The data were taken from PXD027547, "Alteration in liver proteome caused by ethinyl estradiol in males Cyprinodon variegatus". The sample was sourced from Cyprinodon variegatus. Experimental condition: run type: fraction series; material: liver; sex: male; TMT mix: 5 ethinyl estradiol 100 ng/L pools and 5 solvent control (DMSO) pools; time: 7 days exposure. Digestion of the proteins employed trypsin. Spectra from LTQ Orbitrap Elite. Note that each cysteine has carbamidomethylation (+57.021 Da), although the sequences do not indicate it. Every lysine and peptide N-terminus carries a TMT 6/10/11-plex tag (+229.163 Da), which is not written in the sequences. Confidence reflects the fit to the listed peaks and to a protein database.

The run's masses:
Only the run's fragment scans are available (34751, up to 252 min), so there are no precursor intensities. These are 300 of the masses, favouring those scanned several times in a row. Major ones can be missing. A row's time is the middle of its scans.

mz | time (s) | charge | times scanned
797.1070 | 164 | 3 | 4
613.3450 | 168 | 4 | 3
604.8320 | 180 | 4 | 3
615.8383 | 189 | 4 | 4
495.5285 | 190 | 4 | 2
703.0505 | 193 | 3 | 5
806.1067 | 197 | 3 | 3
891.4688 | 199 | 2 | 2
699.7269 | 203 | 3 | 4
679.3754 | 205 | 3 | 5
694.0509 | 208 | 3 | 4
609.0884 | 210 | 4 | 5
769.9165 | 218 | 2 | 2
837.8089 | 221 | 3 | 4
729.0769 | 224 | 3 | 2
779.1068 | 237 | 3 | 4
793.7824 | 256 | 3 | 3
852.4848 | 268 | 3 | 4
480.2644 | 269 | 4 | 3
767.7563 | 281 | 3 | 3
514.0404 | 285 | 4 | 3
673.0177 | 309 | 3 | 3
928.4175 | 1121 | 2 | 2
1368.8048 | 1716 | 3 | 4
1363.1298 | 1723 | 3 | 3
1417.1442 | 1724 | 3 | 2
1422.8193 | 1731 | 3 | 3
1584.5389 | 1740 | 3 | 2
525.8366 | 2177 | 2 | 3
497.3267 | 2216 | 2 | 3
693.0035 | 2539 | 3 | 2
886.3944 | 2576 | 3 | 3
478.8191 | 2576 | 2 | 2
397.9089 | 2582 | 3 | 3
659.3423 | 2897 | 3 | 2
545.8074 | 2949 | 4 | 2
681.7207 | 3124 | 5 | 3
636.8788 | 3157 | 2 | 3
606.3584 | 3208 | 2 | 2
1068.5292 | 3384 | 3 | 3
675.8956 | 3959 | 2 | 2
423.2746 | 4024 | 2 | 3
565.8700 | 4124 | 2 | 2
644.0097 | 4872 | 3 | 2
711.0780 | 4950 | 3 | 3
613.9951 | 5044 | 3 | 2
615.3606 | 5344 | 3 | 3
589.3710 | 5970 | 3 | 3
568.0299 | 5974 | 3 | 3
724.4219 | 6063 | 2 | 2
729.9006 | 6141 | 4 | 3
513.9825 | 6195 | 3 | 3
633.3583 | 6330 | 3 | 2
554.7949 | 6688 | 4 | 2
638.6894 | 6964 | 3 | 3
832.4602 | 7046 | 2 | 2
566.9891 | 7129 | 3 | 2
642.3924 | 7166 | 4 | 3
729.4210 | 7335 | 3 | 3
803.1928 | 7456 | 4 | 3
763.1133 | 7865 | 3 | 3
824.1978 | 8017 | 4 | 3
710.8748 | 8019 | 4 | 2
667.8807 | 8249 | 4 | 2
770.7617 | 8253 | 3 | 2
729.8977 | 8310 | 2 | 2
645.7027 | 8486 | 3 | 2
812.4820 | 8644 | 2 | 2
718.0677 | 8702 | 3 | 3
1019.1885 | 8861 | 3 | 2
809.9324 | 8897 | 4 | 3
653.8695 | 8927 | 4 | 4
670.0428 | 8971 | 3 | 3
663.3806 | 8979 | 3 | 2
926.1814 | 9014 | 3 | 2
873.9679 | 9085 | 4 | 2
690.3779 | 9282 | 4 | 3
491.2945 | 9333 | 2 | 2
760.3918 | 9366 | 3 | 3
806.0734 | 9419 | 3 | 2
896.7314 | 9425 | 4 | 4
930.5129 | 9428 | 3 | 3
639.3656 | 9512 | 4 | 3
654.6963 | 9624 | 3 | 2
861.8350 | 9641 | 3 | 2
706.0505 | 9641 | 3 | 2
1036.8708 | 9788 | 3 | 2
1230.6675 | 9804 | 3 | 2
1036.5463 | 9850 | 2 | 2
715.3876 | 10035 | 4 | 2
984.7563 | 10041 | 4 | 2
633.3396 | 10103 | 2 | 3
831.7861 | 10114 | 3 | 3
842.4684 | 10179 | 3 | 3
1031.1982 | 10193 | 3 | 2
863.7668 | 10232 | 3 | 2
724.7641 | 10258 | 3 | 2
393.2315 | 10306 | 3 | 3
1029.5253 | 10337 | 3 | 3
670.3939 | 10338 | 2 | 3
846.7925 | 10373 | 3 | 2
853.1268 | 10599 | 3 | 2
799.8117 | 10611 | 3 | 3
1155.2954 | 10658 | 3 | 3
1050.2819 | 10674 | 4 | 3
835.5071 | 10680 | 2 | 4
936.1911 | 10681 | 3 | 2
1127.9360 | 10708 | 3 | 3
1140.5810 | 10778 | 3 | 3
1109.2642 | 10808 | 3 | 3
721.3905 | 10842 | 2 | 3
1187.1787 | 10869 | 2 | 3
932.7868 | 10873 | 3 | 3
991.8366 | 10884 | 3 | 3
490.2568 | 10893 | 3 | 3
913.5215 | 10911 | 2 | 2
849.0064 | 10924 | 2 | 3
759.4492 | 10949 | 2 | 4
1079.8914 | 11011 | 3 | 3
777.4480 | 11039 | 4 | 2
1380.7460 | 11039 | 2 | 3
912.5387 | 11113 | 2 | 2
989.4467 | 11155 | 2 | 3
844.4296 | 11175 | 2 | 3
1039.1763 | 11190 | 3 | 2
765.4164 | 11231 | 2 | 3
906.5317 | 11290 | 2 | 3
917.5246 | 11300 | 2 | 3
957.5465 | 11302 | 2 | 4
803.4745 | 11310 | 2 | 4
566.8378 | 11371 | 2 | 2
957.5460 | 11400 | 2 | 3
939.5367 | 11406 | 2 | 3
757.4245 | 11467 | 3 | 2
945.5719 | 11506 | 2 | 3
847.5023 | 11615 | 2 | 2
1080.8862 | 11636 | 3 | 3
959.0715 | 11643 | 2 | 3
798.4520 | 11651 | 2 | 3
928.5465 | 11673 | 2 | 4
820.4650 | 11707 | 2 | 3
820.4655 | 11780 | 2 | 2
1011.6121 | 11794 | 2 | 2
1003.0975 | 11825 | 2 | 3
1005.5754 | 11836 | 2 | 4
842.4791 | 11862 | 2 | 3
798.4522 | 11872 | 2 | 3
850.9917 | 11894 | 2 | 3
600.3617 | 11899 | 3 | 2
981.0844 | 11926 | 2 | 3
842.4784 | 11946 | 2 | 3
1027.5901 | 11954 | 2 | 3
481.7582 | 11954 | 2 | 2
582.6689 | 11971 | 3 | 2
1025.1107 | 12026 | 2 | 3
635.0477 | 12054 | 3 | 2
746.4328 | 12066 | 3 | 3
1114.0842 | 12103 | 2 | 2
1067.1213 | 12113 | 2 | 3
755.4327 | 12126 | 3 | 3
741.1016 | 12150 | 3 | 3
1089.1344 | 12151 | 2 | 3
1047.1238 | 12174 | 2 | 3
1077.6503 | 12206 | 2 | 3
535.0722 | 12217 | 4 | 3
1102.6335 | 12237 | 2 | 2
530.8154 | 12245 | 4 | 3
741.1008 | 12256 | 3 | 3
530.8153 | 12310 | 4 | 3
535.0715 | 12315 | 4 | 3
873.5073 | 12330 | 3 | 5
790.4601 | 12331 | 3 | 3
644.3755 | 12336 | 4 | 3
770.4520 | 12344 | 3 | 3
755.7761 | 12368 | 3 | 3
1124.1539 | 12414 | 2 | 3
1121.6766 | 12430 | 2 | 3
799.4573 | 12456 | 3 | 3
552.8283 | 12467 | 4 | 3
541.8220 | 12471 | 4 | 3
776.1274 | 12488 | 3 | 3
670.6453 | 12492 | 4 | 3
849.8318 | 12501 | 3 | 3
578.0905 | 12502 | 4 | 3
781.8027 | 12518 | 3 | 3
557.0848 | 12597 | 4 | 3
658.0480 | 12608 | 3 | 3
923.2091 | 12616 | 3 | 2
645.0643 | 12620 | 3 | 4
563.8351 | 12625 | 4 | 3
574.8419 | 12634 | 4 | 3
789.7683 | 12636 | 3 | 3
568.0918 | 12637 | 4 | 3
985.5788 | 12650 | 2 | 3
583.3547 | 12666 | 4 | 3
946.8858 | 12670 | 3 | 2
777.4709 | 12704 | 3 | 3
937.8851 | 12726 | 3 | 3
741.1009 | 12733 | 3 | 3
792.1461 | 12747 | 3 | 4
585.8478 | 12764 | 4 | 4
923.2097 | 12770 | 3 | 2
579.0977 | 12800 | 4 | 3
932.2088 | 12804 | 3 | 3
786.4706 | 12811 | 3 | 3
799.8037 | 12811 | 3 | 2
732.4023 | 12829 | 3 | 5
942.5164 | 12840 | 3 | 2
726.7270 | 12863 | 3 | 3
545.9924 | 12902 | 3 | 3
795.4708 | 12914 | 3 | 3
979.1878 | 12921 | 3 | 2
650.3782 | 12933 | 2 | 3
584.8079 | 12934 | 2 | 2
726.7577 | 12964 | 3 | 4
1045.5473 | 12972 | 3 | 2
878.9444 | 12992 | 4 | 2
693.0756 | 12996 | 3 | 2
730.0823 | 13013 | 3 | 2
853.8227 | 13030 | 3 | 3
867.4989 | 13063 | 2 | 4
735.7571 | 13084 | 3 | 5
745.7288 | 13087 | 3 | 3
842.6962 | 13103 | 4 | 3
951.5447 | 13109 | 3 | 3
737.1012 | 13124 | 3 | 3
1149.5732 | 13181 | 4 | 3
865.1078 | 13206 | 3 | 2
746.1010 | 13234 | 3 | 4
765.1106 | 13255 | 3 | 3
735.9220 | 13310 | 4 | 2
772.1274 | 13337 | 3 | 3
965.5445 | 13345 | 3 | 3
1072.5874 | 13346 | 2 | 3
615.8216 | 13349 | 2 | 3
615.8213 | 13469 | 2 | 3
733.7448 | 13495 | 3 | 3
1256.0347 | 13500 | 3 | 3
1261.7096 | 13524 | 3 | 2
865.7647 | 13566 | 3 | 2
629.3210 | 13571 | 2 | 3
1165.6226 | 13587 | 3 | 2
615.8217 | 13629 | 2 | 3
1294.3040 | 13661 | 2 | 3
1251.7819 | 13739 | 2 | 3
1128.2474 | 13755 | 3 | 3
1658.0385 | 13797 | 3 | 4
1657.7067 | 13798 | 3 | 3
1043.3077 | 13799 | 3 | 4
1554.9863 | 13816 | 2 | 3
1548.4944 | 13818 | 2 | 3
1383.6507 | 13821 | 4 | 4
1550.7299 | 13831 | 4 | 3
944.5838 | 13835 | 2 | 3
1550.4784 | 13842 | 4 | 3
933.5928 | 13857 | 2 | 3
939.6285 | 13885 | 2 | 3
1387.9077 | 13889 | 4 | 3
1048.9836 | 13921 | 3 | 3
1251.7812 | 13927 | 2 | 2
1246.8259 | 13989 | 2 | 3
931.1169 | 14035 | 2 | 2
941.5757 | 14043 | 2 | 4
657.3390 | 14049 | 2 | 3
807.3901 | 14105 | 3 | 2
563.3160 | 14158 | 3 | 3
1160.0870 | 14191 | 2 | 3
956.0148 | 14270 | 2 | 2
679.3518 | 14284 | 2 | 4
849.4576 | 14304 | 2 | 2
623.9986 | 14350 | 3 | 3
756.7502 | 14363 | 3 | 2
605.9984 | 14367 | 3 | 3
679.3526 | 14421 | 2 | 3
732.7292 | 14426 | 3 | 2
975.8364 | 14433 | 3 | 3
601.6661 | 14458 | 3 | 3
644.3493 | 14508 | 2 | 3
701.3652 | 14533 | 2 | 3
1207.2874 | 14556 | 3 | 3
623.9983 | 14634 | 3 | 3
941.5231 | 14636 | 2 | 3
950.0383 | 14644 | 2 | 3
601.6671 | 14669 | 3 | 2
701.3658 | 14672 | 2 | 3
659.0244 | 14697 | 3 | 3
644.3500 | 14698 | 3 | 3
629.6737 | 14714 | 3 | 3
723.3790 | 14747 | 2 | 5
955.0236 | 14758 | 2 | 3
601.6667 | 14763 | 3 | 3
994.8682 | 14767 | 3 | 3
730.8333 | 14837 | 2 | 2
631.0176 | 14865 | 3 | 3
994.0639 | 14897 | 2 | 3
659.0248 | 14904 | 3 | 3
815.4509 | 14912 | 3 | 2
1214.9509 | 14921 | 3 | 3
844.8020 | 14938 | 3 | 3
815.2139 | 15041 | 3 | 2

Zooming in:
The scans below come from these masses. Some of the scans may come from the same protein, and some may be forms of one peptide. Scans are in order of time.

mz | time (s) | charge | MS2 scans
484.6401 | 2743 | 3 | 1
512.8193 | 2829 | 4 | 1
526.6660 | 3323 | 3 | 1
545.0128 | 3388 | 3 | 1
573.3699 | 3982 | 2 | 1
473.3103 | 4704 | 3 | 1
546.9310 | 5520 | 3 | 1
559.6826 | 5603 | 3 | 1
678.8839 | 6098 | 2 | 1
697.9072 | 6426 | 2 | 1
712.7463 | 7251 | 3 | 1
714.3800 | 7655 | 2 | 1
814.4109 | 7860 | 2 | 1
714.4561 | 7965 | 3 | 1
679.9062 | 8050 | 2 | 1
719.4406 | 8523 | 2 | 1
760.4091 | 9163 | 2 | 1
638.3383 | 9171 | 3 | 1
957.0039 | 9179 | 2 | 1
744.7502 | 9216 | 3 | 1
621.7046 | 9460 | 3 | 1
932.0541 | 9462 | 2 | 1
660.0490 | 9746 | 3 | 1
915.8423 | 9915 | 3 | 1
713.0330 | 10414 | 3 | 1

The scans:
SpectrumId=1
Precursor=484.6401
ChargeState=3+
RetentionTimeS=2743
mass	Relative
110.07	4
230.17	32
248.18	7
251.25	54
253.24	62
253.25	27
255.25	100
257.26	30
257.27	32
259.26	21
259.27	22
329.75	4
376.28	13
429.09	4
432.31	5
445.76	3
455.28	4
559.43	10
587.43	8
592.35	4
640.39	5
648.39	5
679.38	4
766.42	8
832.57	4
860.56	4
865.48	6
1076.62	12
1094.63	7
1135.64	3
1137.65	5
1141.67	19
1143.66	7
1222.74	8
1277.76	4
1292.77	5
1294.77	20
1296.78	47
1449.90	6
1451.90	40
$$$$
Assignment: KVSSTDK
Estimated confidence: 90%
Other candidates: none in contention
Peak annotations:
376.28  y1
592.35  y3
679.38  y4
766.42  y5
865.48  y6
587.43  b1
860.56  b4
559.43  a1
832.57  a4
1451.90  precursor
230.17  intact tag

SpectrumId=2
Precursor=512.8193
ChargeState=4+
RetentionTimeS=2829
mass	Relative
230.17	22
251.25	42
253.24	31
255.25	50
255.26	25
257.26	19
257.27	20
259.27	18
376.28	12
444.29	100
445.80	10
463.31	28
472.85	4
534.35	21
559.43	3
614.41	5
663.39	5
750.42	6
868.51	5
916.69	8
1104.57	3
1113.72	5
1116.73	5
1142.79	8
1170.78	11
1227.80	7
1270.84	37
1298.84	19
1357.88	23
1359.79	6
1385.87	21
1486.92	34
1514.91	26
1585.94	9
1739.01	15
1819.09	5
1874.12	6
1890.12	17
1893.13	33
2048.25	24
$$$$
Assignment: KKPEGASEASK
Estimated confidence: 99%
Other candidates: none in contention
Peak annotations:
376.28  y1
463.31  y2
534.35  y3
663.39  y4
750.42  y5
1104.57  y9
472.85  b2²⁺
1170.78  b4
1227.80  b5
614.41  b5²⁺
1298.84  b6
1385.87  b7
1514.91  b8
1585.94  b9
559.43  a1
916.69  a2
1142.79  a4
1270.84  a6
1357.88  a7
1486.92  a8
2048.25  precursor
230.17  intact tag

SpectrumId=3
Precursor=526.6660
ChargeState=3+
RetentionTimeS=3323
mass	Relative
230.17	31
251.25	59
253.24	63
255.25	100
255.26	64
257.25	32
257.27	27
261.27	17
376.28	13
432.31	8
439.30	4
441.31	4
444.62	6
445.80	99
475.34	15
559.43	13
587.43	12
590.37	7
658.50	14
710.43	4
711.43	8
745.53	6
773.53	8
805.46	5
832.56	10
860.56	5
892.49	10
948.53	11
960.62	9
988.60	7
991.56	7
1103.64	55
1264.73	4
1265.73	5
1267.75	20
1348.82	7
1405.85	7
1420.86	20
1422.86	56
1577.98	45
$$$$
Assignment: KVSSQDVK
Estimated confidence: 99%
Other candidates: none in contention
Peak annotations:
376.28  y1
475.34  y2
590.37  y3
805.46  y5
892.49  y6
991.56  y7
587.43  b1
773.53  b3
860.56  b4
1103.64  b6
559.43  a1
658.50  a2
745.53  a3
832.56  a4
1577.98  precursor
230.17  intact tag

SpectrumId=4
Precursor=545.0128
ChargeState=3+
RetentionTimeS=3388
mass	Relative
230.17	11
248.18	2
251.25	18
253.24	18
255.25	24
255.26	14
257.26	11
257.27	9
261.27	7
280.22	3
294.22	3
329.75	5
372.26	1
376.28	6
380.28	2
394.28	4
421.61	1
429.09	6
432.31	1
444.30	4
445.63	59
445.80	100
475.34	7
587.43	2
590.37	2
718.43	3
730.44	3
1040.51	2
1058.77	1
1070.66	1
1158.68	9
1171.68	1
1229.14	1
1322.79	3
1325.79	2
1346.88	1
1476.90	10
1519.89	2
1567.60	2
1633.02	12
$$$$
Assignment: KVTQQDVK
Estimated confidence: 90%
Other candidates: none in contention
Peak annotations:
376.28  y1
475.34  y2
590.37  y3
718.43  y4
587.43  b1
294.22  b1²⁺
394.28  b3²⁺
1158.68  b6
1633.02  precursor
230.17  intact tag

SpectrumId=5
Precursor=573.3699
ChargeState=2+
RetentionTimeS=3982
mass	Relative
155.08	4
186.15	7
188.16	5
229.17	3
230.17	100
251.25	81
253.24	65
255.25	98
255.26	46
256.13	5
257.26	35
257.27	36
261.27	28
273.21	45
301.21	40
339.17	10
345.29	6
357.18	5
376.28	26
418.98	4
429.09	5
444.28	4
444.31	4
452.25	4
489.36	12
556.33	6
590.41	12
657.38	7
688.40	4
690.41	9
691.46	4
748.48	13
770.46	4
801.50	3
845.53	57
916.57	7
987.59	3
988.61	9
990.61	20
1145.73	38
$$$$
Assignment: APGTTIK
Estimated confidence: 99%
Other candidates: none in contention
Peak annotations:
376.28  y1
489.36  y2
590.41  y3
691.46  y4
748.48  y5
845.53  y6
301.21  b1
556.33  b4
657.38  b5
770.46  b6
273.21  a1
1145.73  precursor
256.13  int PGT
357.18  int PGTT
230.17  intact tag

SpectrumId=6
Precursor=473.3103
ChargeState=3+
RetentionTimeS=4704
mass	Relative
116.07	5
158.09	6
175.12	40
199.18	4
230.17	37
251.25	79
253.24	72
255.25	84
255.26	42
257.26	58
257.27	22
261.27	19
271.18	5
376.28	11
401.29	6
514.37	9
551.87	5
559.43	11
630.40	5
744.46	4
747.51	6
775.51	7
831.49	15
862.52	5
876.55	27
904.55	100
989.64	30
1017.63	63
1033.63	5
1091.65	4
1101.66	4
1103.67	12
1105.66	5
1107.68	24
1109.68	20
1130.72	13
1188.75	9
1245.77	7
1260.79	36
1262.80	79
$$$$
Assignment: KSTELLIR
Estimated confidence: 99%
Other candidates: none in contention
Peak annotations:
175.12  y1
401.29  y3
514.37  y4
744.46  y6
831.49  y7
775.51  b3
904.55  b4
1017.63  b5
1130.72  b6
158.09  y1-NH3
271.18  y2-NH3
559.43  a1
747.51  a3
876.55  a4
989.64  a5
230.17  intact tag

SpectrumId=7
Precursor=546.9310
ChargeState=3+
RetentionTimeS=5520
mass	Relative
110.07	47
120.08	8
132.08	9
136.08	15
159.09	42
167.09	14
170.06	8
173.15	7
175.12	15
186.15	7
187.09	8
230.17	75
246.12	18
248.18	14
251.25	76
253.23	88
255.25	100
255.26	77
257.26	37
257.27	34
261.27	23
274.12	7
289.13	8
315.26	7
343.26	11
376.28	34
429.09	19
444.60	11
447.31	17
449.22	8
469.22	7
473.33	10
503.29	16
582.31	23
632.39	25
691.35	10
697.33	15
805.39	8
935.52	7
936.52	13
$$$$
Assignment: LCMGNHDLYMR
Estimated confidence: 98%
Other candidates: none in contention
Peak annotations:
175.12  y1
469.22  y3
582.31  y4
697.33  y5
343.26  b1
503.29  b2
691.35  b4
805.39  b5
289.13  y2-NH3
315.26  a1
110.07  imm H
136.08  imm Y
230.17  intact tag

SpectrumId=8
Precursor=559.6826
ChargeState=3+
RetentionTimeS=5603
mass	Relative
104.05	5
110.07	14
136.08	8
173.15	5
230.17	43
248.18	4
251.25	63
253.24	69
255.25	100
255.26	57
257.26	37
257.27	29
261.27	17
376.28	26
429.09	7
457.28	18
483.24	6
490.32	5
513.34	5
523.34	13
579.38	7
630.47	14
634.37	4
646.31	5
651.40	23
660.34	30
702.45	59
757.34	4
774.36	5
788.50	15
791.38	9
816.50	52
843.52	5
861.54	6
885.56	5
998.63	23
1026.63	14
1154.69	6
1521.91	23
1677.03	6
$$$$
Assignment: KDNPLQFK
Estimated confidence: 99%
Other candidates: none in contention
Peak annotations:
376.28  y1
523.34  y2
651.40  y3
861.54  y5
702.45  b2
816.50  b3
457.28  b4²⁺
1026.63  b5
1154.69  b6
634.37  y3-NH3
788.50  a3
998.63  a5
1677.03  precursor
230.17  intact tag
Likely interfering peptide: LDSDMLQYGGHGR, charge 3, m/z 559.95; its peaks: y5 483.24, y6 646.31, b4 660.34, y7 774.36, b5 791.38

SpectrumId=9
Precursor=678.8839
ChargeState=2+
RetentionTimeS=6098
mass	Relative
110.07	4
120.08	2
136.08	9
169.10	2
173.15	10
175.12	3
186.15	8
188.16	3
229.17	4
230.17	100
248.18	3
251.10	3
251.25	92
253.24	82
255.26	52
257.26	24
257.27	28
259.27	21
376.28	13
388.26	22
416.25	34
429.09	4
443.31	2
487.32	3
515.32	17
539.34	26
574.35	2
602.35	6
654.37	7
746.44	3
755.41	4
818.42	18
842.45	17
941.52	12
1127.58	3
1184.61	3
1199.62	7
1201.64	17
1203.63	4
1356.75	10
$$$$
Assignment: WVSTDYK
Estimated confidence: 99%
Other candidates: none in contention
Peak annotations:
376.28  y1
539.34  y2
654.37  y3
755.41  y4
842.45  y5
941.52  y6
416.25  b1
515.32  b2
602.35  b3
818.42  b5
388.26  a1
487.32  a2
574.35  a3
1356.75  precursor
136.08  imm Y
230.17  intact tag

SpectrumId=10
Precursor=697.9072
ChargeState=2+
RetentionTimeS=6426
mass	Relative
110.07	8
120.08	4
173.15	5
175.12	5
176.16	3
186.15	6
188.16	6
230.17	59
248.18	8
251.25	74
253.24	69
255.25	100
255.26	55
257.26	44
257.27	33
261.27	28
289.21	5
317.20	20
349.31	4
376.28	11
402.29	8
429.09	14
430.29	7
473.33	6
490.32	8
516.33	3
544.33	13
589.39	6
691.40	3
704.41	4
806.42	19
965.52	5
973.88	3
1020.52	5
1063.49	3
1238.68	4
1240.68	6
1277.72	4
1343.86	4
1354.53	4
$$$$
Assignment: SINFDVNK
Estimated confidence: 99%
Other candidates: none in contention
Peak annotations:
376.28  y1
490.32  y2
589.39  y3
704.41  y4
965.52  y6
317.20  b1
430.29  b2
544.33  b3
691.40  b4
806.42  b5
289.21  a1
402.29  a2
516.33  a3
120.08  imm F
230.17  intact tag

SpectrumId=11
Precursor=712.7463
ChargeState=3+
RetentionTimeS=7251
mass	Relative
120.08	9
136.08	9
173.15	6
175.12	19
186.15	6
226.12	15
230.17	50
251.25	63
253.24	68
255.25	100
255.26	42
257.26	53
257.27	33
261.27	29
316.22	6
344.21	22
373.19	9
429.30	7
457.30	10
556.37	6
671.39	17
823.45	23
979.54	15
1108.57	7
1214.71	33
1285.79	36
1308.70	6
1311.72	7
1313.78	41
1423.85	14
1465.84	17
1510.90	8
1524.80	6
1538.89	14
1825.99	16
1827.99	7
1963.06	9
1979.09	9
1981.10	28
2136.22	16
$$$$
Assignment: NIVDKEGVPQFYIR
Estimated confidence: 99%
Other candidates: none in contention
Peak annotations:
175.12  y1
823.45  y6
979.54  y8
1108.57  y9
1465.84  y10
344.21  b1
457.30  b2
556.37  b3
671.39  b4
1214.71  b7
1313.78  b8
1538.89  b10
316.22  a1
429.30  a2
1285.79  a8
1510.90  a10
2136.22  precursor
373.19  int PQF
120.08  imm F
136.08  imm Y
230.17  intact tag

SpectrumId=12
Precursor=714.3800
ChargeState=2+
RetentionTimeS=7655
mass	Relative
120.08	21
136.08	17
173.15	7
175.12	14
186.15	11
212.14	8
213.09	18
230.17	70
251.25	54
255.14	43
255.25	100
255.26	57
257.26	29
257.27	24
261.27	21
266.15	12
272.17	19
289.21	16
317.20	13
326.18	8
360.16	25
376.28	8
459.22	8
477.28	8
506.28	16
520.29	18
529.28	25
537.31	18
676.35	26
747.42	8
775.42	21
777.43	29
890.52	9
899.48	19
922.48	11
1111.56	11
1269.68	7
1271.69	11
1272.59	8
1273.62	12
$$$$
Assignment: SPDFVFYAPR
Estimated confidence: 99%
Other candidates: none in contention
Peak annotations:
175.12  y1
272.17  y2
899.48  y7
1111.56  y9
317.20  b1
529.28  b3
676.35  b4
775.42  b5
922.48  b6
255.14  y2-NH3
326.18  y3-NH3
289.21  a1
747.42  a5
360.16  int PDF
459.22  int PDFV
120.08  imm F
136.08  imm Y
230.17  intact tag

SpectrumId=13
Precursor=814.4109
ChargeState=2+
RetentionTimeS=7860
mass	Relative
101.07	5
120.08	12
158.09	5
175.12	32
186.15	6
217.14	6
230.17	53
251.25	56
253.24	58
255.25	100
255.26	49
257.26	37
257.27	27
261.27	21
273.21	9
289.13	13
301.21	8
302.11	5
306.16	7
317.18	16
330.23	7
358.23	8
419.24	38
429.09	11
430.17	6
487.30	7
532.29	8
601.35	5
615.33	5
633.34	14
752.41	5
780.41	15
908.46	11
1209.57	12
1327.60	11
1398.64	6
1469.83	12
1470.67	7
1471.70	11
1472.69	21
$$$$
Assignment: AGSSTFQWDIMR
Estimated confidence: 99%
Other candidates: none in contention
Peak annotations:
175.12  y1
306.16  y2
419.24  y3
1327.60  y11
301.21  b1
358.23  b2
532.29  b4
633.34  b5
780.41  b6
908.46  b7
1209.57  b9
158.09  y1-NH3
289.13  y2-NH3
615.33  b5-H2O
273.21  a1
330.23  a2
752.41  a6
430.17  int QWD
101.07  imm Q
120.08  imm F
230.17  intact tag

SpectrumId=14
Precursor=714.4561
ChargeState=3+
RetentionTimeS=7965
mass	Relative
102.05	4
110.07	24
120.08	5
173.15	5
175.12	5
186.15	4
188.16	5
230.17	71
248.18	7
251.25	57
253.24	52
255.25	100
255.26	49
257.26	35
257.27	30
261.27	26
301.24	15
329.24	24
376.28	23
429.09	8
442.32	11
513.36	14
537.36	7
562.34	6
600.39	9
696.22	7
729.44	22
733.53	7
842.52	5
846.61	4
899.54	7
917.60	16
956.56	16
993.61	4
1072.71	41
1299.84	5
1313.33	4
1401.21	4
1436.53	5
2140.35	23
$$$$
Assignment: VIASELGGLPELKK
Estimated confidence: 99%
Other candidates: none in contention
Peak annotations:
376.28  y1
733.53  y2
846.61  y3
1072.71  y5
1299.84  y8
329.24  b1
442.32  b2
513.36  b3
600.39  b4
729.44  b5
842.52  b6
899.54  b7
956.56  b8
301.24  a1
102.05  imm E
230.17  intact tag

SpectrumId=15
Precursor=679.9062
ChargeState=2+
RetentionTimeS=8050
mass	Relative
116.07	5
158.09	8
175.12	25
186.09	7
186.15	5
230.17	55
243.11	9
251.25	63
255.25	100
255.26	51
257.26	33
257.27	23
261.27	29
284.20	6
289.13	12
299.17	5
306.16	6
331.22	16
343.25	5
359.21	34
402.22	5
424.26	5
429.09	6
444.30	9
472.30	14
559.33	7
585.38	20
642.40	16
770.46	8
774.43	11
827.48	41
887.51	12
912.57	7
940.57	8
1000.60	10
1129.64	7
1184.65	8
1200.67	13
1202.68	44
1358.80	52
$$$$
Assignment: ELLGQGLLMR
Estimated confidence: 99%
Other candidates: none in contention
Peak annotations:
175.12  y1
306.16  y2
774.43  y7
887.51  y8
1000.60  y9
359.21  b1
472.30  b2
585.38  b3
642.40  b4
770.46  b5
827.48  b6
940.57  b7
158.09  y1-NH3
289.13  y2-NH3
402.22  y3-NH3
331.22  a1
444.30  a2
912.57  a7
1358.80  precursor
243.11  int GQG
284.20  int LLG
299.17  int LGQ
230.17  intact tag

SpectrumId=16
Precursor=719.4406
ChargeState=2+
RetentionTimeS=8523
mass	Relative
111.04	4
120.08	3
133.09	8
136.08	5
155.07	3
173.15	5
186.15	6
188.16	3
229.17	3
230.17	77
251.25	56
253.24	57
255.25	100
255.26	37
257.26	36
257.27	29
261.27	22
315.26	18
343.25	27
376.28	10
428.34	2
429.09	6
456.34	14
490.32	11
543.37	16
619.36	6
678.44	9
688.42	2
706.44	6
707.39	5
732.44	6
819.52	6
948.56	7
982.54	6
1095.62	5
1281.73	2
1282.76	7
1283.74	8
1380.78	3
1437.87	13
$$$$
Assignment: LLSYLENK
Estimated confidence: 99%
Other candidates: none in contention
Peak annotations:
376.28  y1
490.32  y2
619.36  y3
732.44  y4
982.54  y6
1095.62  y7
343.25  b1
456.34  b2
543.37  b3
706.44  b4
819.52  b5
948.56  b6
688.42  b4-H2O
315.26  a1
428.34  a2
678.44  a4
1437.87  precursor
136.08  imm Y
230.17  intact tag

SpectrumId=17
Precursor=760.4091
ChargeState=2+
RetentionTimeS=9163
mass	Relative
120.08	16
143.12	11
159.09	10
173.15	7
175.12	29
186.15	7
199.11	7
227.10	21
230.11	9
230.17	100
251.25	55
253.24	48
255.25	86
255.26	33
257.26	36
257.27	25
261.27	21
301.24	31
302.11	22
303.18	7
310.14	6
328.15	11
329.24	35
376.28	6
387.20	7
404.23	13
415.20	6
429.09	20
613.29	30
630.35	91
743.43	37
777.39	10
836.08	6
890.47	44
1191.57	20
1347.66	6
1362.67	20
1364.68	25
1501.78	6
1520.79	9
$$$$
Assignment: VWDLFPETQR
Estimated confidence: 99%
Other candidates: none in contention
Peak annotations:
175.12  y1
303.18  y2
404.23  y3
777.39  y6
890.47  y7
1191.57  y9
329.24  b1
630.35  b3
743.43  b4
387.20  y3-NH3
613.29  y5-NH3
301.24  a1
310.14  int PET-H2O
328.15  int PET
415.20  int WDL
120.08  imm F
159.09  imm W
230.17  intact tag

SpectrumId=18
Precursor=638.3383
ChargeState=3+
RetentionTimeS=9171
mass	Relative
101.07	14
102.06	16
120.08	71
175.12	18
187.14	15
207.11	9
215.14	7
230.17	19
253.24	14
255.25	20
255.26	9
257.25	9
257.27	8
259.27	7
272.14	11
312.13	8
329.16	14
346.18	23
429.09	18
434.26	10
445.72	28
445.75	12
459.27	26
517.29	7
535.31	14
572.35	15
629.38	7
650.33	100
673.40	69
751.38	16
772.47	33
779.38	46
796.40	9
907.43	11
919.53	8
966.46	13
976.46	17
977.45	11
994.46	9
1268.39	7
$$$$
Assignment: FGTDEQSFVTILGNR
Estimated confidence: 99%
Other candidates: none in contention
Peak annotations:
175.12  y1
346.18  y3
459.27  y4
572.35  y5
673.40  y6
772.47  y7
919.53  y8
434.26  b2
535.31  b3
650.33  b4
779.38  b5
907.43  b6
994.46  b7
272.14  y2-NH3
329.16  y3-NH3
517.29  b3-H2O
976.46  b7-H2O
751.38  a5
187.14  int TI-CO
215.14  int TI
101.07  imm Q
102.06  imm E
120.08  imm F
230.17  intact tag

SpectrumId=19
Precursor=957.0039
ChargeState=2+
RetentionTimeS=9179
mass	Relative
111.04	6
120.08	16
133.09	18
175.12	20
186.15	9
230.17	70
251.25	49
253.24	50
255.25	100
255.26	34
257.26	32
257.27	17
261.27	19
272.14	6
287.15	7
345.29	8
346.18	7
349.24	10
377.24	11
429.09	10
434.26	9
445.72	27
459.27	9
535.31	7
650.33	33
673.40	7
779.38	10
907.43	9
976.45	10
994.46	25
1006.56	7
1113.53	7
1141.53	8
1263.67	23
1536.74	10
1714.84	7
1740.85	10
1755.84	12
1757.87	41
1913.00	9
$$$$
The same neutral mass as scan 18, in a different charge state and at about the same time. The peaks in common include scan 18's b4, b5, b6, b7, y1, y3, y4 and y6.
Assignment: FGTDEQSFVTILGNR
Estimated confidence: 99%
Other candidates: none in contention
Peak annotations:
175.12  y1
346.18  y3
459.27  y4
673.40  y6
1006.56  y9
1263.67  y11
377.24  b1
434.26  b2
535.31  b3
650.33  b4
779.38  b5
907.43  b6
994.46  b7
1141.53  b8
272.14  y2-NH3
976.45  b7-H2O
349.24  a1
1113.53  a8
1913.00  precursor
120.08  imm F
230.17  intact tag

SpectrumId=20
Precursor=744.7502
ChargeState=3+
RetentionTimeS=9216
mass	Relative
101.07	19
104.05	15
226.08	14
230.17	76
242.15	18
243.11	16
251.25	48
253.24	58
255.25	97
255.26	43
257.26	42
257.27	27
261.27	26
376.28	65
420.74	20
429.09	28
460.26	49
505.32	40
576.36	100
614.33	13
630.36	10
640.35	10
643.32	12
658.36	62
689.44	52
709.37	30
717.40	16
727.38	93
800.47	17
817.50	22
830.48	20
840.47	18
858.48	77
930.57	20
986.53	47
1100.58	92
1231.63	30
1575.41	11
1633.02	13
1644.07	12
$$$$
Assignment: TEPTSLQNMALQLAEK
Estimated confidence: 99%
Other candidates: none in contention
Peak annotations:
376.28  y1
505.32  y2
576.36  y3
689.44  y4
817.50  y5
930.57  y6
460.26  b2
658.36  b4
858.48  b6
986.53  b7
1100.58  b8
1231.63  b9
800.47  y5-NH3
640.35  b4-H2O
727.38  b5-H2O
840.47  b6-H2O
630.36  a4
830.48  a6
242.15  int LQ
243.11  int QN
101.07  imm Q
104.05  imm M
230.17  intact tag

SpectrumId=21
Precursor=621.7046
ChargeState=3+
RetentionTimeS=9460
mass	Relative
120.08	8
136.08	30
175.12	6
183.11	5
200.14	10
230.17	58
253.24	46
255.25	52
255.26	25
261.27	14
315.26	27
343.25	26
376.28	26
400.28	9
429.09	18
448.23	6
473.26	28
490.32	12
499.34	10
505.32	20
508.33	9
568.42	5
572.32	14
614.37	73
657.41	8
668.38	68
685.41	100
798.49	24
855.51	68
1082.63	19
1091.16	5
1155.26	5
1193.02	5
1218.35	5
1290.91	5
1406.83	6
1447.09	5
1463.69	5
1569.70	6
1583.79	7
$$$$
Assignment: LGVDALGLNIYEK
Estimated confidence: 99%
Other candidates: none in contention
Peak annotations:
376.28  y1
505.32  y2
668.38  y3
343.25  b1
400.28  b2
499.34  b3
614.37  b4
685.41  b5
798.49  b6
855.51  b7
1082.63  b9
315.26  a1
657.41  a5
136.08  imm Y
230.17  intact tag

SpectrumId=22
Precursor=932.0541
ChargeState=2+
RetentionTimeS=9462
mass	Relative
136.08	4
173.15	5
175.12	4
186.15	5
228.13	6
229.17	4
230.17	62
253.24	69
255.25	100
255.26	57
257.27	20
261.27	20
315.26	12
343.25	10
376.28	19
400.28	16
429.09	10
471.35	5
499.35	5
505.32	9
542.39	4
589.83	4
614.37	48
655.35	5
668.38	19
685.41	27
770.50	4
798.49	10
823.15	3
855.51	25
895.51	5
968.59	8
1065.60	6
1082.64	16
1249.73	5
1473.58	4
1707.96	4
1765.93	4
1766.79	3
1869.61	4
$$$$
Same neutral mass as scan 21, at another charge and at about the same time. Shared peaks include that scan's b4, b5, b6, b7, b9, y1, y2 and y3.
Assignment: LGVDALGLNIYEK
Estimated confidence: 99%
Other candidates: none in contention
Peak annotations:
376.28  y1
505.32  y2
668.38  y3
895.51  y5
1065.60  y7
1249.73  y9
343.25  b1
400.28  b2
499.35  b3
614.37  b4
685.41  b5
798.49  b6
855.51  b7
968.59  b8
1082.64  b9
315.26  a1
471.35  a3
770.50  a6
136.08  imm Y
230.17  intact tag

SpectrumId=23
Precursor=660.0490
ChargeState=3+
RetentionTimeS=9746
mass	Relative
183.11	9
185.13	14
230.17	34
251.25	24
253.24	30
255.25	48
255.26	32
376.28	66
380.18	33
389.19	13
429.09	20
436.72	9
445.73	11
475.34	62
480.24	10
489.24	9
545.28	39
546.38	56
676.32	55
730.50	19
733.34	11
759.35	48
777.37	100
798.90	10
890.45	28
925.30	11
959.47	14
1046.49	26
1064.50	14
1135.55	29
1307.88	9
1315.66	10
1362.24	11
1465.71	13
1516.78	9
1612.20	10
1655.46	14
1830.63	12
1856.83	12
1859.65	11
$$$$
Assignment: EGEMTLSSALALAVK
Estimated confidence: 99%
Other candidates: none in contention
Peak annotations:
376.28  y1
475.34  y2
546.38  y3
730.50  y5
545.28  b3
676.32  b4
777.37  b5
890.45  b6
1135.55  b9
759.35  b5-H2O
959.47  b7-H2O
1046.49  b8-H2O
185.13  int AL
230.17  intact tag

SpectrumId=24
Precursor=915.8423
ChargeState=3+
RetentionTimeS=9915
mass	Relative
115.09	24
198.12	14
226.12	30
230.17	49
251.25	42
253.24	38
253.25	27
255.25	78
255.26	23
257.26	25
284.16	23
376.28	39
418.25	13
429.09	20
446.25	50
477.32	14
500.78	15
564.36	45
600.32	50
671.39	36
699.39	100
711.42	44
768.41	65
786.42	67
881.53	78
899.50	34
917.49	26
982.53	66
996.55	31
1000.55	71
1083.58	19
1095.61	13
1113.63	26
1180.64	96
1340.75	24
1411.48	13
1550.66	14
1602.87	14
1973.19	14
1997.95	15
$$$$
Assignment: SEPGVSLTLINPQPSN(deam)GLFSTK
Estimated confidence: 99%
Other candidates: none in contention
Peak annotations:
376.28  y1
477.32  y2
564.36  y3
711.42  y4
881.53  y6
996.55  y7
1083.58  y8
1180.64  y9
446.25  b2
600.32  b4
699.39  b5
786.42  b6
899.50  b7
1000.55  b8
1113.63  b9
1340.75  b11
768.41  b6-H2O
982.53  b8-H2O
1095.61  b9-H2O
418.25  a2
671.39  a5
198.12  int PQ-CO
226.12  int PQ
230.17  intact tag

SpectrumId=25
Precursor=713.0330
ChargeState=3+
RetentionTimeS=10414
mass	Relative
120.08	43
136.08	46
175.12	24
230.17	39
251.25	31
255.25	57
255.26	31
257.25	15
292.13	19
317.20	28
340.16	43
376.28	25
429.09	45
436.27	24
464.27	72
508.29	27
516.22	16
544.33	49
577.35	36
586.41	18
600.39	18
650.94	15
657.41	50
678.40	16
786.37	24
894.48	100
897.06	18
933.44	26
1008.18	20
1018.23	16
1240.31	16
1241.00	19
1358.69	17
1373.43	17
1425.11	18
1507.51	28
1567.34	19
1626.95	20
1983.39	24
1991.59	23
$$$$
Assignment: SFITTDVNPFYDSFVR
Estimated confidence: 99%
Other candidates: none in contention
Peak annotations:
175.12  y1
508.29  y4
786.37  y6
933.44  y7
317.20  b1
464.27  b2
577.35  b3
678.40  b4
894.48  b6
436.27  a2
120.08  imm F
136.08  imm Y
230.17  intact tag

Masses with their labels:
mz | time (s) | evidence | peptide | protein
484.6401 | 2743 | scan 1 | KVSSTDK | EIF3C
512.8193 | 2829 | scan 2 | KKPEGASEASK | EIF3C
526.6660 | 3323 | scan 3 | KVSSQDVK | Ezrin b (A0A3Q2DNY9)
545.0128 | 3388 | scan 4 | KVTQQDVK | a variant or close relative of Ezrin b (A0A3Q2DNY9)
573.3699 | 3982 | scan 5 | APGTTIK | EIF3C
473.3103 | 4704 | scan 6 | KSTELLIR | Core Histone H2A/H2B/H3 domain-containing protein (A0A3Q2DFY3)
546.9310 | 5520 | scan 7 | LCMGNHDLYMR | Ezrin b (A0A3Q2DNY9)
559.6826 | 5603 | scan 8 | KDNPLQFK | Ezrin b (A0A3Q2DNY9)
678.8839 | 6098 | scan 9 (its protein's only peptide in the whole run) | WVSTDYK | Heme-binding protein 1 (A0A3Q2CXM8) (rests on one peptide)
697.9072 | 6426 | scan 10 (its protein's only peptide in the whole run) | SINFDVNK | Dystrobrevin (A0A3Q2G5K6) (rests on one peptide)
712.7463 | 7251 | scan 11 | NIVDKEGVPQFYIR | EIF3C
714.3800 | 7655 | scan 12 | SPDFVFYAPR | Ezrin b (A0A3Q2DNY9)
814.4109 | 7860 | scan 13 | AGSSTFQWDIMR | Leucine--tRNA ligase, cytoplasmic (A0A3Q2D199)
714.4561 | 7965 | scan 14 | VIASELGGLPELKK | Leucine--tRNA ligase, cytoplasmic (A0A3Q2D199)
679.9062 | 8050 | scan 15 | ELLGQGLLMR | EIF3C
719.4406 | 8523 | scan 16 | LLSYLENK | EIF3C
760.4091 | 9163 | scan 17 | VWDLFPETQR | EIF3C
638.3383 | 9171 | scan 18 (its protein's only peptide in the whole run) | FGTDEQSFVTILGNR | Annexin (A0A3Q2DYM4) (rests on one peptide)
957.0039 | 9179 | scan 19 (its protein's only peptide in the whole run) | FGTDEQSFVTILGNR | Annexin (A0A3Q2DYM4) (rests on one peptide)
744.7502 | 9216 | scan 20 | TEPTSLQNMALQLAEK | EIF3C
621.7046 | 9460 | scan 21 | LGVDALGLNIYEK | Ezrin b (A0A3Q2DNY9)
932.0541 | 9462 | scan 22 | LGVDALGLNIYEK | Ezrin b (A0A3Q2DNY9)
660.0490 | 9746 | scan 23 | EGEMTLSSALALAVK | Proteasome subunit alpha type (A0A3Q2GBR2)
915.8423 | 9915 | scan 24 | SEPGVSLTLINPQPSN(deam)GLFSTK | Leucine--tRNA ligase, cytoplasmic (A0A3Q2D199)
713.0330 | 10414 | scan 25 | SFITTDVNPFYDSFVR | Leucine--tRNA ligase, cytoplasmic (A0A3Q2D199)

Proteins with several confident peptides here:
- Scans 1, 2, 5, 11, 15, 16, 17 and 20: 8 peptides of Eukaryotic translation initiation factor 3 subunit C (EIF3C, A0A3Q2DS51). These scans cover residues 26-32, 94-107, 199-209, 263-269, 487-494, 644-653, 765-774 and 847-862 of its 927 residues.
- Scans 3, 4, 7, 8, 12, 21 and 22: 6 peptides of Ezrin b (A0A3Q2DNY9) or of its close relatives.
- Scans 13, 14, 24 and 25: 4 peptides of Leucine--tRNA ligase, cytoplasmic (A0A3Q2D199). These scans cover residues 150-161, 203-218, 977-990 and 1069-1090 of its 1182 residues.